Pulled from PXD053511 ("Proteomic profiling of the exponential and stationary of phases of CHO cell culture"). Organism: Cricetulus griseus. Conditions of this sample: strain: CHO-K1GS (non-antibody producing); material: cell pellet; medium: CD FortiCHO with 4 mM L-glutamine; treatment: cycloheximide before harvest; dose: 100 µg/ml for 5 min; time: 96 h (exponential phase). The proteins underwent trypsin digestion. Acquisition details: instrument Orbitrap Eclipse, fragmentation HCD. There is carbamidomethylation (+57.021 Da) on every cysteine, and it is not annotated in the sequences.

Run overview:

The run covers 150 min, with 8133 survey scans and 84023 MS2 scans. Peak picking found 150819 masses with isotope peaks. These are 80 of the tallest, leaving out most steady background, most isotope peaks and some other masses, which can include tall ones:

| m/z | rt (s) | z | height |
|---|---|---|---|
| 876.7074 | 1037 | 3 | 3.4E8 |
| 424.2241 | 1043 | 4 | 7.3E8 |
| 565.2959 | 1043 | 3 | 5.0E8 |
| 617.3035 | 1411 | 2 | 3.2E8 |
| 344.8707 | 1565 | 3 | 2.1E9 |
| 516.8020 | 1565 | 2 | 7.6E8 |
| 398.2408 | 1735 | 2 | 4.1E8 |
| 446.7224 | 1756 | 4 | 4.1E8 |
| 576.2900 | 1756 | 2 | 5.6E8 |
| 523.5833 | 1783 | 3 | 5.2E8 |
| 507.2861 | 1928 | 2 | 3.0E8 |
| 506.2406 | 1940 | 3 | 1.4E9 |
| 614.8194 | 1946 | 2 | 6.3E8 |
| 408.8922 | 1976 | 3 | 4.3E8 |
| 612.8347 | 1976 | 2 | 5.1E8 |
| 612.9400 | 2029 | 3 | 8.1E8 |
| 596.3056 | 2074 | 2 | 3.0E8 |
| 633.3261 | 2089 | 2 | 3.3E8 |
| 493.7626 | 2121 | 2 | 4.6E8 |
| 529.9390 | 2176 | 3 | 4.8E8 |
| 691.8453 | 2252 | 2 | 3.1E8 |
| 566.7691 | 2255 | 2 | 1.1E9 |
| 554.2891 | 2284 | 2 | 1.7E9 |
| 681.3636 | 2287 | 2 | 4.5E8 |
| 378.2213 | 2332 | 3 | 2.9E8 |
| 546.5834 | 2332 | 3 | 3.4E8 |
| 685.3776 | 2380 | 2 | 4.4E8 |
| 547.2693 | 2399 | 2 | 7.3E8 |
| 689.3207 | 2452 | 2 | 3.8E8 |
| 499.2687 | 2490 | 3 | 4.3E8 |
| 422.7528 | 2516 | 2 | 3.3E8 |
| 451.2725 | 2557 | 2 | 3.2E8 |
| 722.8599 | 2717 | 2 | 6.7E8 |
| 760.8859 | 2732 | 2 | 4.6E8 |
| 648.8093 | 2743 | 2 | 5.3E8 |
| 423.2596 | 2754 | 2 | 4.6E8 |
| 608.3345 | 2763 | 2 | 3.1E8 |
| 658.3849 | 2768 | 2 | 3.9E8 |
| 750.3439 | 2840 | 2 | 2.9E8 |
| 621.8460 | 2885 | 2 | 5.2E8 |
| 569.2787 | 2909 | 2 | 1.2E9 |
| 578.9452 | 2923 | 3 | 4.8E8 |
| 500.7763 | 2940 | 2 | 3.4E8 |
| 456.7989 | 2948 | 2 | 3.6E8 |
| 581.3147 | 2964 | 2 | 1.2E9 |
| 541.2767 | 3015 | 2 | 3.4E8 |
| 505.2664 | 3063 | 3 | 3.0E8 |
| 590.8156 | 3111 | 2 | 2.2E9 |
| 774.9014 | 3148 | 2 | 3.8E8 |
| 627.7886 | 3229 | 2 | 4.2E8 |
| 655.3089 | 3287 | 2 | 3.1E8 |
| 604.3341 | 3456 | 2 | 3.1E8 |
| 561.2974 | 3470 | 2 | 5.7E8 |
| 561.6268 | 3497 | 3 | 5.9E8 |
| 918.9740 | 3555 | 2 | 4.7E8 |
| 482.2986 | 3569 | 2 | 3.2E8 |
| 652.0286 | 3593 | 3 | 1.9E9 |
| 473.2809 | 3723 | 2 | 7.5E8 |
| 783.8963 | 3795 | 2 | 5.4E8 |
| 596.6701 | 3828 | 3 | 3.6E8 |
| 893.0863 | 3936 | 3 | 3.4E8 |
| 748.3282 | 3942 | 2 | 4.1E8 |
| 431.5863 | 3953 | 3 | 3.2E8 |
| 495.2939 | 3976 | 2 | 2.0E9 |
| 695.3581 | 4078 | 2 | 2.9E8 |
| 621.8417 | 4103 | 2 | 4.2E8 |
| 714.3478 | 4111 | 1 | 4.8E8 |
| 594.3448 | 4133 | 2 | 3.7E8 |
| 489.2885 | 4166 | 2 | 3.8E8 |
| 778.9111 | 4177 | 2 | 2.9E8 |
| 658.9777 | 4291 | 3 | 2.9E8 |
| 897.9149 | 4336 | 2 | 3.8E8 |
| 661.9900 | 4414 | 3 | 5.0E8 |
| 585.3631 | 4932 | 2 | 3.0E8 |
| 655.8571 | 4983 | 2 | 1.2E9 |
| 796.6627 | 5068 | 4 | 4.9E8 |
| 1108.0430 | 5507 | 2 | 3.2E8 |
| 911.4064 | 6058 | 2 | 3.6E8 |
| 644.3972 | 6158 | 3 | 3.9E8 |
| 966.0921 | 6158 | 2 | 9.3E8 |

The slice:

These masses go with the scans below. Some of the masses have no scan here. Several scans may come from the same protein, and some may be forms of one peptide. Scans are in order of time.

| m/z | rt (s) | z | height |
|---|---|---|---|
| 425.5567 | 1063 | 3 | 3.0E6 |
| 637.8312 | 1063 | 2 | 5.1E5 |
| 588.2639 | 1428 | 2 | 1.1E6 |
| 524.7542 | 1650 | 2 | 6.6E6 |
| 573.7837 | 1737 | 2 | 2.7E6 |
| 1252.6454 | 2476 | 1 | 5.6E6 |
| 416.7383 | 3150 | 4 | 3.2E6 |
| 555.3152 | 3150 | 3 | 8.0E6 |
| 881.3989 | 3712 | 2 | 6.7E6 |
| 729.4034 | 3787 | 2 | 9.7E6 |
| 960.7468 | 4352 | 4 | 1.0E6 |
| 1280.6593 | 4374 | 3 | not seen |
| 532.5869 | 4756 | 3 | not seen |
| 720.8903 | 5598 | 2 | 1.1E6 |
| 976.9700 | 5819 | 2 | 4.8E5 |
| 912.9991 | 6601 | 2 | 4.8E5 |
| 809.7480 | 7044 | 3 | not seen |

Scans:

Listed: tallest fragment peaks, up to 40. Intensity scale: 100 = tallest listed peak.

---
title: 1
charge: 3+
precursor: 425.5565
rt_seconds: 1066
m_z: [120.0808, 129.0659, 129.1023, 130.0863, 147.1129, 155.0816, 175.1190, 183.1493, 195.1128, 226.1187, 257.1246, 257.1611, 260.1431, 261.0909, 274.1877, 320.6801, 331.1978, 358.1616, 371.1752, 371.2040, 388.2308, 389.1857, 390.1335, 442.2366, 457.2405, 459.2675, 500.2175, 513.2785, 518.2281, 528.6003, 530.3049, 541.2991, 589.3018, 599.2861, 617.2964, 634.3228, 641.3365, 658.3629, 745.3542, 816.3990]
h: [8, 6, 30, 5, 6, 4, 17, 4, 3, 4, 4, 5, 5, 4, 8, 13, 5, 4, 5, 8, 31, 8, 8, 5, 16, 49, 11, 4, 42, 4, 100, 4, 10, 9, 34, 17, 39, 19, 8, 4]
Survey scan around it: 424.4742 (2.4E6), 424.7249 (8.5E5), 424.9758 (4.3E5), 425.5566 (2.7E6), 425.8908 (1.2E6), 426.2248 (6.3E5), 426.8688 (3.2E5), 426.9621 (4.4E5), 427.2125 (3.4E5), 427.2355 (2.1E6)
Proposed peptides:
- KMEEVQAANVR, 99%
Source protein: Poly [ADP-ribose] polymerase 1 (PARP1, Q9R152)
Peak annotations: {"530.3049": "y5+", "459.2675": "y4+", "518.2281": "b4+", "641.3365": "y6-NH3+", "617.2964": "b5+", "388.2308": "y3+", "658.3629": "y6+", "175.1190": "y1+", "500.2175": "b4-H2O+", "589.3018": "a5+", "599.2861": "b5-H2O+", "390.1335": "int(MEE)", "745.3542": "b6+", "274.1877": "y2+", "389.1857": "b3+", "371.2040": "y3-NH3+", "257.1611": "y2-NH3+", "371.1752": "b3-H2O+", "260.1431": "b2+", "442.2366": "y4-NH3+", "257.1246": "int(AAN)", "513.2785": "y5-NH3+", "358.1616": "int(EEV)", "816.3990": "b7+", "261.0909": "int(ME)"}

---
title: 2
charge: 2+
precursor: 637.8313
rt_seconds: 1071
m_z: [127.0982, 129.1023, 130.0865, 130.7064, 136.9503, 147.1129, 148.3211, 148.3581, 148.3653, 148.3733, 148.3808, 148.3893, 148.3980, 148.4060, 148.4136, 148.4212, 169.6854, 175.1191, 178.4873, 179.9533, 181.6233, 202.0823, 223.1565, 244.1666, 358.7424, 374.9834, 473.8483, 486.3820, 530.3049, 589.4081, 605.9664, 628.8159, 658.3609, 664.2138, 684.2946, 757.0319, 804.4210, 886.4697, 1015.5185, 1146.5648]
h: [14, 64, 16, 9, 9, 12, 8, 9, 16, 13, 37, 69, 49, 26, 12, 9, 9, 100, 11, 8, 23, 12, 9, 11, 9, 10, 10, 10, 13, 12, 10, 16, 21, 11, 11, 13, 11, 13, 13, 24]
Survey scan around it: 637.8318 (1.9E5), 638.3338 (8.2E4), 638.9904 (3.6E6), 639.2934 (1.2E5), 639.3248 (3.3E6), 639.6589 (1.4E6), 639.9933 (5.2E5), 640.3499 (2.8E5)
The same neutral mass as scan 1, in a different charge state and at about the same time. Shared peaks include that scan's y1+, y5+ and y6+.
Proposed peptides:
- KMEEVQAANVR, 99%
Source protein: Poly [ADP-ribose] polymerase 1 (PARP1, Q9R152)
Peak annotations: {"175.1191": "y1+", "1146.5648": "y10+", "658.3609": "y6+", "628.8159": "precursor-H2O++", "530.3049": "y5+", "886.4697": "y8+", "1015.5185": "y9+"}

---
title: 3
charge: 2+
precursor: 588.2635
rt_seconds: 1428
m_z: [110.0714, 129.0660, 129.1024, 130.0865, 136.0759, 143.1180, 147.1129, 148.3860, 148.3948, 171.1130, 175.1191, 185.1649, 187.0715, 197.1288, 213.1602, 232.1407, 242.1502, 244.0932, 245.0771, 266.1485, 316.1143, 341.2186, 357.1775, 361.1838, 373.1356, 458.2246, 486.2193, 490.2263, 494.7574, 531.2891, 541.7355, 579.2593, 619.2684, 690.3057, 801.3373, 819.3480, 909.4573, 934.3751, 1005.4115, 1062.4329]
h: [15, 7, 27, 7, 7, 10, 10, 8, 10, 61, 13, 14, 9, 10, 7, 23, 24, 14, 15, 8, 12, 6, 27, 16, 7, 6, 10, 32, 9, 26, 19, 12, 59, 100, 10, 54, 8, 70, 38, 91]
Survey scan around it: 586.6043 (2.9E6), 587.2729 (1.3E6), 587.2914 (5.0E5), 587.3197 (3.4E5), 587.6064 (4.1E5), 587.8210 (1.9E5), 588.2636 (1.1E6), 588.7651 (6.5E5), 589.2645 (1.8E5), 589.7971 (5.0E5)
Proposed peptides:
- LGADEAEEEGR, 99%
Source protein: Nardilysin (Nrdc, A0A8C2MUW3)
Peak annotations: {"690.3057": "y6+", "1062.4329": "y10+", "934.3751": "y8+", "171.1130": "b2+", "619.2684": "y5+", "819.3480": "y7+", "1005.4115": "y9+", "490.2263": "y4+", "357.1775": "b4+", "242.1502": "b3+", "232.1407": "y2+", "361.1838": "y3+", "245.0771": "int(DE)", "244.0932": "int(GAD)", "175.1191": "y1+", "316.1143": "int(ADE)", "579.2593": "precursor-H2O++", "486.2193": "b5+", "143.1180": "a2+", "801.3373": "y7-H2O+", "187.0715": "int(AD)", "373.1356": "int(GADE)", "129.0660": "int(GA)", "458.2246": "a5+"}

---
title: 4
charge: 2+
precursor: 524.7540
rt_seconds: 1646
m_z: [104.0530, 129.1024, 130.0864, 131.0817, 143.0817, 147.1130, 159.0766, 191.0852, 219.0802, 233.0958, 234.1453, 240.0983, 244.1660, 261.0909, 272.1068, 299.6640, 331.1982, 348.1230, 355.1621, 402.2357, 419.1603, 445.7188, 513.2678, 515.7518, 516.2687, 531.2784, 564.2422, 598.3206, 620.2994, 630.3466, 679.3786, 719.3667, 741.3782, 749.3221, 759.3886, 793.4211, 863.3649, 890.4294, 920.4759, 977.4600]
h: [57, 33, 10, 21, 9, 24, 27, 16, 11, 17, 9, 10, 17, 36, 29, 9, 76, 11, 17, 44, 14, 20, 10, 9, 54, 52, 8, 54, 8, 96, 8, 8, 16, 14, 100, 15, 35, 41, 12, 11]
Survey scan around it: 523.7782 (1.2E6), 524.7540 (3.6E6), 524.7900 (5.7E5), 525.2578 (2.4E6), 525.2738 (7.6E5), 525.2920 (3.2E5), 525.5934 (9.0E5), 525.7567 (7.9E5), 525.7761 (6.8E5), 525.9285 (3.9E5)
Proposed peptides:
- ASMEVEAPSK, 99%
Source protein: LBH domain-containing protein (H671_3g9655, A0A061I9Q3)
Peak annotations: {"759.3886": "y7+", "630.3466": "y6+", "331.1982": "y3+", "104.0530": "imm M", "531.2784": "y5+", "402.2357": "y4+", "890.4294": "y8+", "261.0909": "int(ME)", "129.1024": "y1-H2O+", "272.1068": "b3-H2O+", "159.0766": "b2+", "147.1130": "y1+", "131.0817": "a2+", "445.7188": "y8++", "233.0958": "int(ME-CO)", "191.0852": "int(SM-CO)", "741.3782": "y7-H2O+", "419.1603": "b4+", "219.0802": "int(SM)", "348.1230": "int(SME)", "977.4600": "y9+", "513.2678": "y5-H2O+", "130.0864": "y1-NH3+", "515.7518": "precursor-H2O++", "234.1453": "y2+"}

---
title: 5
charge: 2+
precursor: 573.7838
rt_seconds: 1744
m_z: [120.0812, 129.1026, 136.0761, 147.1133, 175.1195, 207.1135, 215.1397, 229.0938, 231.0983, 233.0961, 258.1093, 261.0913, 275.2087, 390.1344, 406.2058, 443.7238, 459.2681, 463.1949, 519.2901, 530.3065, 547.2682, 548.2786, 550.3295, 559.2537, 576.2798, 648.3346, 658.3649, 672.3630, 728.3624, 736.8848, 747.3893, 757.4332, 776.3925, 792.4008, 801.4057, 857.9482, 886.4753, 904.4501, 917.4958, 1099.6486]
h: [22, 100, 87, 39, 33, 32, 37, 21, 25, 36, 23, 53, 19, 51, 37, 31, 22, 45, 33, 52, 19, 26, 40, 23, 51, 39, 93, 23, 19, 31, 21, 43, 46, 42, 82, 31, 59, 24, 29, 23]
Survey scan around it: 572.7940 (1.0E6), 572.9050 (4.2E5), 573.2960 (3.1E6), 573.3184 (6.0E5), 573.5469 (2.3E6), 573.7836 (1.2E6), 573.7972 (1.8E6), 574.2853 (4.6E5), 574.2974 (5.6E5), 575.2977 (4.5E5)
Against scan 1, the neutral mass is about 128.09 Da lighter. Recurring here: scan 1's y1+, y4+, y5+ and y6+. Shifted by that mass: that scan's b3+ to 261.0913 (b2+ here), b4+ to 390.1344 (b3+ here).
Proposed peptides:
- MEEVQAANVR, 99%
Source protein: Poly [ADP-ribose] polymerase 1 (PARP1, Q9R152)
Peak annotations: {"658.3649": "y6+", "886.4753": "y8+", "261.0913": "b2+", "530.3065": "y5+", "390.1344": "b3+", "757.4332": "y7+", "233.0961": "a2+", "175.1195": "y1+", "459.2681": "y4+"}
Probable co-eluting peptide: EIQQELSSGR (2+), giving y4+ 406.2058, y5+ 519.2901, y6+ 648.3346, y7+ 776.3925, y8+ 904.4501

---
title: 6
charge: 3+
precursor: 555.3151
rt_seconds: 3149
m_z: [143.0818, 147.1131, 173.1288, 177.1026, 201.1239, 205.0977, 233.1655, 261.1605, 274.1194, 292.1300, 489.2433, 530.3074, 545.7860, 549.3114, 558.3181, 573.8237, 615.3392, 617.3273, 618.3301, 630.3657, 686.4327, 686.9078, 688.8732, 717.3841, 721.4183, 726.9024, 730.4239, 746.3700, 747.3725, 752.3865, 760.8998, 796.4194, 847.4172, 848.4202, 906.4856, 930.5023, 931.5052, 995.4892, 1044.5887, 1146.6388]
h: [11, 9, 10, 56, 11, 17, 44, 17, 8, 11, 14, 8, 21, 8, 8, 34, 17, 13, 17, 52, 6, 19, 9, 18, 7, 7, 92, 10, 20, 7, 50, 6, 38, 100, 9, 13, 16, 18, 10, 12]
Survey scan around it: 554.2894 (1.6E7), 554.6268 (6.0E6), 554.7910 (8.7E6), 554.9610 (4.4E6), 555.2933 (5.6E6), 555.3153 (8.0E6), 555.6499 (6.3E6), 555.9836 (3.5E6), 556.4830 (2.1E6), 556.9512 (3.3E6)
Proposed peptides:
- GFSLLSAEDKEVLKK, 90%
Source protein: Poly [ADP-ribose] polymerase 1 (PARP1, Q9R152)
Peak annotations: {"730.4239": "y13++", "177.1026": "a2+", "630.3657": "y11++", "573.8237": "y10++", "686.9078": "y12++", "205.0977": "b2+", "1146.6388": "y10+", "292.1300": "b3+", "147.1131": "y1+", "549.3114": "precursor-H2O+++", "274.1194": "b3-H2O+", "530.3074": "y9++", "721.4183": "y13-H2O++"}

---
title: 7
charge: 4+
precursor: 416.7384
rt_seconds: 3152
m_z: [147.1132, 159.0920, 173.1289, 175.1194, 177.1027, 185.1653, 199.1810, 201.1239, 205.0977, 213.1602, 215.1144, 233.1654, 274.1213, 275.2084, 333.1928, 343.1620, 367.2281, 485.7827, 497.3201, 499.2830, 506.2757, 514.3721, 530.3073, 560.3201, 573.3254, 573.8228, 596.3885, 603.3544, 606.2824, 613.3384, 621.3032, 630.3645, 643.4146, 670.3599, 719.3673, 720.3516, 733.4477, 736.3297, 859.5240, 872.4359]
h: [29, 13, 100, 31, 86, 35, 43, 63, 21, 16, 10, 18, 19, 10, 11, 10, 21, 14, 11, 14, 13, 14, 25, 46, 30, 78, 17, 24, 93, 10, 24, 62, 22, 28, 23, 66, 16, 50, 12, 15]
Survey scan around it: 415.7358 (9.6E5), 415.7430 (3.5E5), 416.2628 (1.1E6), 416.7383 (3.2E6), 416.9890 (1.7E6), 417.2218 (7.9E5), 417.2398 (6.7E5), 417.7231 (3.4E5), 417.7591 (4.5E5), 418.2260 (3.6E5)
The same neutral mass as scan 6, in a different charge state and at about the same time. The peaks in common include scan 6's b2+, y1+, y9++, y10++ and y11++.
Proposed peptides:
- GFSLLSAEDKEVLKK, 99%
Source protein: Poly [ADP-ribose] polymerase 1 (PARP1, Q9R152)
Peak annotations: {"177.1027": "a2+", "573.8228": "y10++", "630.3645": "y11++", "147.1132": "y1+", "530.3073": "y9++", "205.0977": "b2+", "274.1213": "b3-H2O+", "485.7827": "y8-H2O++", "859.5240": "y7+", "275.2084": "y2+"}

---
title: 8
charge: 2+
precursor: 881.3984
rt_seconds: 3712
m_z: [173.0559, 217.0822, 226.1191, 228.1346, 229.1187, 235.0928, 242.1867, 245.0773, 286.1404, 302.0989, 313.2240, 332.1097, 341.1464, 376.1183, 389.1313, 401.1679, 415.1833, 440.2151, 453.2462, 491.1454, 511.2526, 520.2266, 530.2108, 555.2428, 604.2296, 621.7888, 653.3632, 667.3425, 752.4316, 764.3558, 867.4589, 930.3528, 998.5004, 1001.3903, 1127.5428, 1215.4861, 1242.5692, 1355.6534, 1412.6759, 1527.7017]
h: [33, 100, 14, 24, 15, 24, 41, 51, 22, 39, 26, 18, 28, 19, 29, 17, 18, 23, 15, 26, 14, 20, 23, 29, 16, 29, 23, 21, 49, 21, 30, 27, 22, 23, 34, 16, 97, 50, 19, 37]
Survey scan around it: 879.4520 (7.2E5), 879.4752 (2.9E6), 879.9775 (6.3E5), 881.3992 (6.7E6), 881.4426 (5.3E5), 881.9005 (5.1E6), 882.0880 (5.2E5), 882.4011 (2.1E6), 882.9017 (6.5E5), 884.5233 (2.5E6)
Proposed peptides:
- IKAPQDVDMEDLGDES, 99%
Source protein: LBH domain-containing protein (H671_3g9655, A0A061I9Q3)
Peak annotations: {"217.0822": "y2-H2O+", "1242.5692": "b11+", "245.0773": "int(ED)", "1355.6534": "b12+", "752.4316": "b7+", "242.1867": "b2+", "302.0989": "int(GDE)", "1527.7017": "b14+", "1127.5428": "b10+", "173.0559": "int(GD)", "867.4589": "b8+", "389.1313": "y4-H2O+", "555.2428": "int(PQDVD)", "621.7888": "b11++", "341.1464": "int(PQD)", "313.2240": "b3+", "491.1454": "int(DMED)", "235.0928": "y2+", "653.3632": "b6+", "440.2151": "int(PQDV)", "998.5004": "b9+", "286.1404": "int(DLG)", "764.3558": "b14++", "520.2266": "y5+", "1412.6759": "b13+", "376.1183": "int(DME)", "415.1833": "int(EDLG)", "332.1097": "y3-H2O+", "401.1679": "int(DLGD)", "229.1187": "int(DL)", "226.1191": "int(PQ)"}

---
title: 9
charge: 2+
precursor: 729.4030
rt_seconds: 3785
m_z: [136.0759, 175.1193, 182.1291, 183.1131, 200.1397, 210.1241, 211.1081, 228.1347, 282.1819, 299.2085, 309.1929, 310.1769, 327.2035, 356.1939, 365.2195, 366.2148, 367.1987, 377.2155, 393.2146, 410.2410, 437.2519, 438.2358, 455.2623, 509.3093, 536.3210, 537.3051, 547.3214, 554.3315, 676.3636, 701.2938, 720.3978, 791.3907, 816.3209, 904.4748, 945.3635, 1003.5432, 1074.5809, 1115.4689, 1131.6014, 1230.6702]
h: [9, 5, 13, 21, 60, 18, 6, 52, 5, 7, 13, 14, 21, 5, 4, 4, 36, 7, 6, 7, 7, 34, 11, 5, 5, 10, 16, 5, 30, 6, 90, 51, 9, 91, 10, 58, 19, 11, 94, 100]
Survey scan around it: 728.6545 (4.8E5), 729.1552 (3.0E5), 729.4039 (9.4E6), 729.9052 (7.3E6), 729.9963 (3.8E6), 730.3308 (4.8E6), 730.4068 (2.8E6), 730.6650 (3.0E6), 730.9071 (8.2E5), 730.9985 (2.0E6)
Proposed peptides:
- QVVGAVIDEGLTTR, 99%
Source protein: LBH domain-containing protein (H671_3g9655, A0A061I9Q3)
Peak annotations: {"1230.6702": "y12+", "1131.6014": "y11+", "904.4748": "y8+", "720.3978": "precursor-H2O++", "200.1397": "a2+", "1003.5432": "y9+", "228.1347": "b2+", "791.3907": "y7+", "367.1987": "b4-NH3+", "438.2358": "b5-NH3+", "676.3636": "y6+", "327.2035": "b3+", "1074.5809": "y10+", "210.1241": "b2-H2O+", "547.3214": "y5+", "310.1769": "b3-NH3+", "309.1929": "b3-H2O+", "455.2623": "b5+", "537.3051": "b6-NH3+", "299.2085": "a3+", "377.2155": "y3+", "437.2519": "b5-H2O+", "211.1081": "b2-NH3+", "554.3315": "b6+", "536.3210": "b6-H2O+", "175.1193": "y1+", "366.2148": "b4-H2O+"}
Probable co-eluting peptide: QPAIMPGQSYGLEDGSCSYK (3+), giving b4+ 410.2410, y6+ 701.2938, y7+ 816.3209, y8+ 945.3635, y10+ 1115.4689

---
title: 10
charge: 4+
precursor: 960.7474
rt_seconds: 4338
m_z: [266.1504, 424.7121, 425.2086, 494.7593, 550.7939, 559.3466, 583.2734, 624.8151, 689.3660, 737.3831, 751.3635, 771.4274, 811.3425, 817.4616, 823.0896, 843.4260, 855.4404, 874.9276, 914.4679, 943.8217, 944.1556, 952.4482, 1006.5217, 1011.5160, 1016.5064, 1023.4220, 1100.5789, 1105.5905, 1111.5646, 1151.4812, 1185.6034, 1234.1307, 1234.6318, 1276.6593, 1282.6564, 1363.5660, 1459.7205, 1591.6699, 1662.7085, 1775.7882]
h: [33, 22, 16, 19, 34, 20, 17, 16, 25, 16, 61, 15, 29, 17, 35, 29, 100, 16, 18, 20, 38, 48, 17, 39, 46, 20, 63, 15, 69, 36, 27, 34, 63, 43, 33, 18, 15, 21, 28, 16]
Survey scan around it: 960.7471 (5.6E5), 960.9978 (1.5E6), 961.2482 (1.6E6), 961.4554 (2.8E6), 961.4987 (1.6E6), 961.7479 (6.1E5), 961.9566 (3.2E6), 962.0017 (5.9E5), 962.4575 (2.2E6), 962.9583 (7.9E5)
Proposed peptides:
- IFPPETSAPAPPAPPPSVTSAPTAVNSSAPADKPLSNMK, 90%
Source protein: a variant or close relative of Poly [ADP-ribose] polymerase 1 (PARP1, Q9R152)
Peak annotations: {"855.4404": "y26+++", "1100.5789": "y10+", "1234.6318": "y25++ isotope", "1276.6593": "b13+", "1011.5160": "b10+", "944.1556": "y29+++ isotope", "823.0896": "y25+++", "1234.1307": "y25++", "550.7939": "y10++", "266.1504": "int(PAP)", "1282.6564": "y26++", "843.4260": "b8+", "1185.6034": "y24++", "689.3660": "y6+", "943.8217": "y29+++", "914.4679": "y18++", "817.4616": "y7+", "583.2734": "int(PPETSA)", "1459.7205": "y14+"}

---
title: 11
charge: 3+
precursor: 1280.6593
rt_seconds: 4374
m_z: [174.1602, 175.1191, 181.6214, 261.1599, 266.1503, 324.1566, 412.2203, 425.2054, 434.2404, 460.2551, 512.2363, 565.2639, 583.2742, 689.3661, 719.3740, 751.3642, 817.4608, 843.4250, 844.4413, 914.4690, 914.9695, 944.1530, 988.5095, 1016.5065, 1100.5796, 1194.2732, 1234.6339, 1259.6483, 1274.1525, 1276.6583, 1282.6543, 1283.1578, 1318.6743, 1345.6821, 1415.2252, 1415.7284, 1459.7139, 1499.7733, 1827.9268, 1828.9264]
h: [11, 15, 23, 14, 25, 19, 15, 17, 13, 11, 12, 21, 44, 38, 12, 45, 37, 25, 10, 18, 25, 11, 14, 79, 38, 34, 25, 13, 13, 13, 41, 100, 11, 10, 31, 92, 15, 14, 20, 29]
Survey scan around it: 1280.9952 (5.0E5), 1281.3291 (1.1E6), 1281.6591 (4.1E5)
The same neutral mass as scan 10, at another charge. Recurring here: scan 10's b8+, b13+, y6+, y7+, y10+, y14+, y18++ and y26++.
Proposed peptides:
- IFPPETSAPAPPAPPPSVTSAPTAVNSSAPADKPLSNMK, 90%
Source protein: a variant or close relative of Poly [ADP-ribose] polymerase 1 (PARP1, Q9R152)
Peak annotations: {"1283.1578": "y26++ isotope", "1415.7284": "y29++ isotope", "583.2742": "int(PPETSA)", "1282.6543": "y26++", "1100.5796": "y10+", "689.3661": "y6+", "817.4608": "y7+", "1415.2252": "y29++", "1828.9264": "y18+ isotope", "843.4250": "b8+", "914.9695": "y18++ isotope", "266.1503": "int(PAP)", "1827.9268": "y18+", "324.1566": "int(PPE)", "914.4690": "y18++", "425.2054": "int(PPET)", "1459.7139": "y14+", "412.2203": "int(PADK)", "261.1599": "b2+", "434.2404": "int(PAPPA)", "1276.6583": "b13+", "1274.1525": "y26-NH3++", "512.2363": "int(PPETS)", "460.2551": "int(PPAPP)", "1345.6821": "y13+"}

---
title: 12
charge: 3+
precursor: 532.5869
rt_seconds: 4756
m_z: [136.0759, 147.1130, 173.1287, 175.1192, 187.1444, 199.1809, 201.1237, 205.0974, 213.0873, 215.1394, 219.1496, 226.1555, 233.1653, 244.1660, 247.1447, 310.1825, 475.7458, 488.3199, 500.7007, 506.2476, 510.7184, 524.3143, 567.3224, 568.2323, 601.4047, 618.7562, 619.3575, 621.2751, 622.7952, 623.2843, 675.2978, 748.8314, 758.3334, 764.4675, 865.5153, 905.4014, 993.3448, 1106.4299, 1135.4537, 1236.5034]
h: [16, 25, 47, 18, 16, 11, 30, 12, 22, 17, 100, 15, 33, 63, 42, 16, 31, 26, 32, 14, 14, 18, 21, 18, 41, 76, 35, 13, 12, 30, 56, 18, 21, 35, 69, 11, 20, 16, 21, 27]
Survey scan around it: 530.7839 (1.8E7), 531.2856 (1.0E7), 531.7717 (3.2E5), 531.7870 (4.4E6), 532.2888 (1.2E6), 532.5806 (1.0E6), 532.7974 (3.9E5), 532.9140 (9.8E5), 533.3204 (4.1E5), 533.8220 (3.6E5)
Proposed peptides: unknown
Seems to contain ions of: VFITDDFHDMMPK (3+), giving y1+ 147.1130, y2+ 244.1660, b2+ 247.1447, y4+ 506.2476, y5+ 621.2751, y6+ 758.3334, y7+ 905.4014, y9+ 1135.4537, y10+ 1236.5034

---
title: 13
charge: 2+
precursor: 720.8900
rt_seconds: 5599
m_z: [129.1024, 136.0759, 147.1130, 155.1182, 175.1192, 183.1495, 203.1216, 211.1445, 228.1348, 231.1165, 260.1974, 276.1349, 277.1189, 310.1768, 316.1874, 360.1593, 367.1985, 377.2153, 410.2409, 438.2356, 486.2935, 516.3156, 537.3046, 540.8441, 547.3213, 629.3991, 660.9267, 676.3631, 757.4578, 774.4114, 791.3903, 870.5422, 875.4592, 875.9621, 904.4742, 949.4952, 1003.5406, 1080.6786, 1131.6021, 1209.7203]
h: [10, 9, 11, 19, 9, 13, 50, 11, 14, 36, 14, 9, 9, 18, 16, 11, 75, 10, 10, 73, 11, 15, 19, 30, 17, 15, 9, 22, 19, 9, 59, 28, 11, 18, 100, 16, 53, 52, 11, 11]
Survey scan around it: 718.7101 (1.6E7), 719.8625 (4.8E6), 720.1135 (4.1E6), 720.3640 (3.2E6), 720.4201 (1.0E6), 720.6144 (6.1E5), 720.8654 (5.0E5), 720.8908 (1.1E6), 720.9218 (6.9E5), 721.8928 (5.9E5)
Relative to scan 9, the neutral mass is about 17.03 Da lighter. Shared peaks include that scan's y1+, y3+, y5+, y6+, y7+, y8+, y9+ and y11+. Moved by the same mass: scan 9's b3+ to 310.1768, b5+ to 438.2356, b6+ to 537.3046.
Proposed peptides:
- [Gln->pyro-Glu]-QVVGAVIDEGLTTR, 99%
Source protein: LBH domain-containing protein (H671_3g9655, A0A061I9Q3)
Peak annotations: {"904.4742": "y8+", "367.1985": "b4+", "438.2356": "b5+", "791.3903": "y7+", "1003.5406": "y9+", "676.3631": "y6+", "537.3046": "b6+", "310.1768": "b3+", "547.3213": "y5+", "316.1874": "int(LTT)", "228.1348": "int(VGA)", "1131.6021": "y11+", "377.2153": "y3+", "410.2409": "a5+", "175.1192": "y1+"}
Probable co-eluting peptide: VMEPILQILQQK (2+), giving y1+ 147.1130, b2+ 231.1165, b3+ 360.1593, y4+ 516.3156, y5+ 629.3991, y6+ 757.4578, y7+ 870.5422, y9+ 1080.6786, y10+ 1209.7203

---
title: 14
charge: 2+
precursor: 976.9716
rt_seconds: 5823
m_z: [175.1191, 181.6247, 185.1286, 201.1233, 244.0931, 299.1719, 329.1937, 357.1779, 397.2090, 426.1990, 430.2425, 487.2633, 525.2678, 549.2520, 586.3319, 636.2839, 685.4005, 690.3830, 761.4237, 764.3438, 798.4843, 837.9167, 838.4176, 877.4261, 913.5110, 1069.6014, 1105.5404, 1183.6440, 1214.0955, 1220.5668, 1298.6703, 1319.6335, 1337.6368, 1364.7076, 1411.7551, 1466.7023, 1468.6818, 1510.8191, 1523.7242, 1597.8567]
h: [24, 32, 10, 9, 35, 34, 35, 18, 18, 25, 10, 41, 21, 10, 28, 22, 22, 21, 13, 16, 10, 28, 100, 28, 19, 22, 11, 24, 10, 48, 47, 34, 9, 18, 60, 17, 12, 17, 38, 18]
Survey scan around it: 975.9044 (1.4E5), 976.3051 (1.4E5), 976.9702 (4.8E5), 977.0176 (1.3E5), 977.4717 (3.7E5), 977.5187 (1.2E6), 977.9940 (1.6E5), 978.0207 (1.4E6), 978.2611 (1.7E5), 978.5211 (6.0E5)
Proposed peptides:
- ALNMGFVDEVLQSSDEAK, 99%
Source protein: Ethylmalonyl-CoA decarboxylase (Echdc1, A0A9J7JDF5)
Peak annotations: {"1220.5668": "y11+", "1523.7242": "y14+", "299.1719": "b3+", "1319.6335": "y12+", "877.4261": "y8+", "636.2839": "y6+", "1466.7023": "y13+", "764.3438": "y7+", "1105.5404": "y10+", "185.1286": "b2+", "549.2520": "y5+", "201.1233": "y2-NH3+"}
Probable co-eluting peptide: DQLSVLDNGVDIVVGTPGR (2+), giving y1+ 175.1191, b2+ 244.0931, y3+ 329.1937, b3+ 357.1779, y4+ 430.2425, y5+ 487.2633, y6+ 586.3319, y7+ 685.4005, y8+ 798.4843, y9+ 913.5110, y11+ 1069.6014, y12+ 1183.6440, y13+ 1298.6703, y14+ 1411.7551, y15+ 1510.8191, y16+ 1597.8567

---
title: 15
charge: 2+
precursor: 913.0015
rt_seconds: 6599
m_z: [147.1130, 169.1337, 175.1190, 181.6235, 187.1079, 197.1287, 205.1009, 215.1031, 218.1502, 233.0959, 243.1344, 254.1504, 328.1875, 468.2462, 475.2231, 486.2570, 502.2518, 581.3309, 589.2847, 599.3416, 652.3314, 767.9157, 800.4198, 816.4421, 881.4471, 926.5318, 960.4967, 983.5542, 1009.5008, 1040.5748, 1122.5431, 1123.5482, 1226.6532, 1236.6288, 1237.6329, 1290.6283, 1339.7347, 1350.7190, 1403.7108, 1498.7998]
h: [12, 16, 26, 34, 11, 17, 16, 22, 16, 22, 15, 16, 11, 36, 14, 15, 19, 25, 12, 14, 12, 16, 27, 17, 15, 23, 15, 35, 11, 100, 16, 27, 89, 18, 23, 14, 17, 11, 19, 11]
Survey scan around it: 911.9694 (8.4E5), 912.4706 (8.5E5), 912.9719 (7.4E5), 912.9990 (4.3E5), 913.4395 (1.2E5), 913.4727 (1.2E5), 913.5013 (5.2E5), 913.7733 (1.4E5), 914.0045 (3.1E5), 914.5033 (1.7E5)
Proposed peptides:
- DVLGTLWGGPANLEAIAK, 99%
Source protein: Ethylmalonyl-CoA decarboxylase (Echdc1, A0A9J7JDF5)
Peak annotations: {"1040.5748": "y11+", "1226.6532": "y12+", "468.2462": "b5-H2O+", "983.5542": "y10+", "581.3309": "b6-H2O+", "926.5318": "y9+", "215.1031": "b2+", "1339.7347": "y13+", "218.1502": "y2+", "486.2570": "b5+", "881.4471": "b9-H2O+", "243.1344": "int(LE)", "599.3416": "b6+", "147.1130": "y1+", "187.1079": "a2+", "328.1875": "b3+"}

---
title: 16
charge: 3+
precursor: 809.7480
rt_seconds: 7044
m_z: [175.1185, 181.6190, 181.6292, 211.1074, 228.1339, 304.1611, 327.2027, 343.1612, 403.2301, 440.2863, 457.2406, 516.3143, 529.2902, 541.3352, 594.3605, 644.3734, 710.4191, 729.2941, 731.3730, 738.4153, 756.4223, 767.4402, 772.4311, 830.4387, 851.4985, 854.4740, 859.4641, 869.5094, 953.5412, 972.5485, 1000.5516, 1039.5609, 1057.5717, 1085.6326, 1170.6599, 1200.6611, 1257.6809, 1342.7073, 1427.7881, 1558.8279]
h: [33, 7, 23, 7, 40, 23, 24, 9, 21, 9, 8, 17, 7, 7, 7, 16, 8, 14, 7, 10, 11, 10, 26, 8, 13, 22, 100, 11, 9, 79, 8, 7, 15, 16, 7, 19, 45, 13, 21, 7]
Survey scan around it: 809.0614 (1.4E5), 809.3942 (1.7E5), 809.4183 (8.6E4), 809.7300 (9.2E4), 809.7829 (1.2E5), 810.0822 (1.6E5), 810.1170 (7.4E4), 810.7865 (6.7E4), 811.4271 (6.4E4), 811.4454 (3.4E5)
Proposed peptides:
- ALEEAQEWLEQFVSGPPEVIR, 90%
Source protein: Ethylmalonyl-CoA decarboxylase (Echdc1, A0A9J7JDF5)
Peak annotations: {"175.1185": "y1+", "854.4740": "y8+", "516.3143": "y4+", "767.4402": "y7+", "953.5412": "y9+", "710.4191": "y6+"}
Probable co-eluting peptide: VQVLTAGSLMGLGDIISQQLVER (3+), giving b2+ 228.1339, y2+ 304.1611, b3+ 327.2027, y3+ 403.2301, b4+ 440.2863, b5+ 541.3352, y5+ 644.3734, b8+ 756.4223, y6+ 772.4311, y7+ 859.4641, b9+ 869.5094, y8+ 972.5485, b10+ 1000.5516, b11+ 1057.5717, y9+ 1085.6326, b12+ 1170.6599, y10+ 1200.6611, y11+ 1257.6809, b14+ 1342.7073, y13+ 1427.7881, y14+ 1558.8279

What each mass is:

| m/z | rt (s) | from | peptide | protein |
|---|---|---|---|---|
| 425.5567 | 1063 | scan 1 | KMEEVQAANVR | PARP1 |
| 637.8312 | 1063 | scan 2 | KMEEVQAANVR | PARP1 |
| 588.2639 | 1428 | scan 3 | LGADEAEEEGR | Nrdc |
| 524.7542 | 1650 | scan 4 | ASMEVEAPSK | LBH domain-containing protein (A0A061I9Q3) |
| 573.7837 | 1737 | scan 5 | MEEVQAANVR | PARP1 |
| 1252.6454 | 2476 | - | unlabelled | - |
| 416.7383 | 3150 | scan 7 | GFSLLSAEDKEVLKK | PARP1 |
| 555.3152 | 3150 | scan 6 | GFSLLSAEDKEVLKK | PARP1 |
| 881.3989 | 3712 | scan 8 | IKAPQDVDMEDLGDES | LBH domain-containing protein (A0A061I9Q3) |
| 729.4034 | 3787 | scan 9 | QVVGAVIDEGLTTR | LBH domain-containing protein (A0A061I9Q3) |
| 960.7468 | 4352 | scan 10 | IFPPETSAPAPPAPPPSVTSAPTAVNSSAPADKPLSNMK | a variant or close relative of PARP1 |
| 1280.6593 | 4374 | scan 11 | IFPPETSAPAPPAPPPSVTSAPTAVNSSAPADKPLSNMK | a variant or close relative of PARP1 |
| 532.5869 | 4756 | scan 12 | unlabelled | - |
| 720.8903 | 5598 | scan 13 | [Gln->pyro-Glu]-QVVGAVIDEGLTTR | LBH domain-containing protein (A0A061I9Q3) |
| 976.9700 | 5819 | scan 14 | ALNMGFVDEVLQSSDEAK | Echdc1 |
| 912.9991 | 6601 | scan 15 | DVLGTLWGGPANLEAIAK | Echdc1 |
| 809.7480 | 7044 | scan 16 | ALEEAQEWLEQFVSGPPEVIR | Echdc1 |

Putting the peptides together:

- Scans 1, 2, 5, 6, 7, 10 and 11: 4 peptides of Poly [ADP-ribose] polymerase 1 (PARP1, Q9R152) or of its close relatives.
- Scans 4, 8, 9 and 13: 3 peptides of LBH domain-containing protein (H671_3g9655, A0A061I9Q3). These scans cover residues 214-227, 263-272 and 287-302 of its 302 residues.
- Scans 14, 15 and 16: 3 peptides of Ethylmalonyl-CoA decarboxylase (Echdc1, A0A9J7JDF5). These scans cover residues 226-264 and 287-304 of its 310 residues.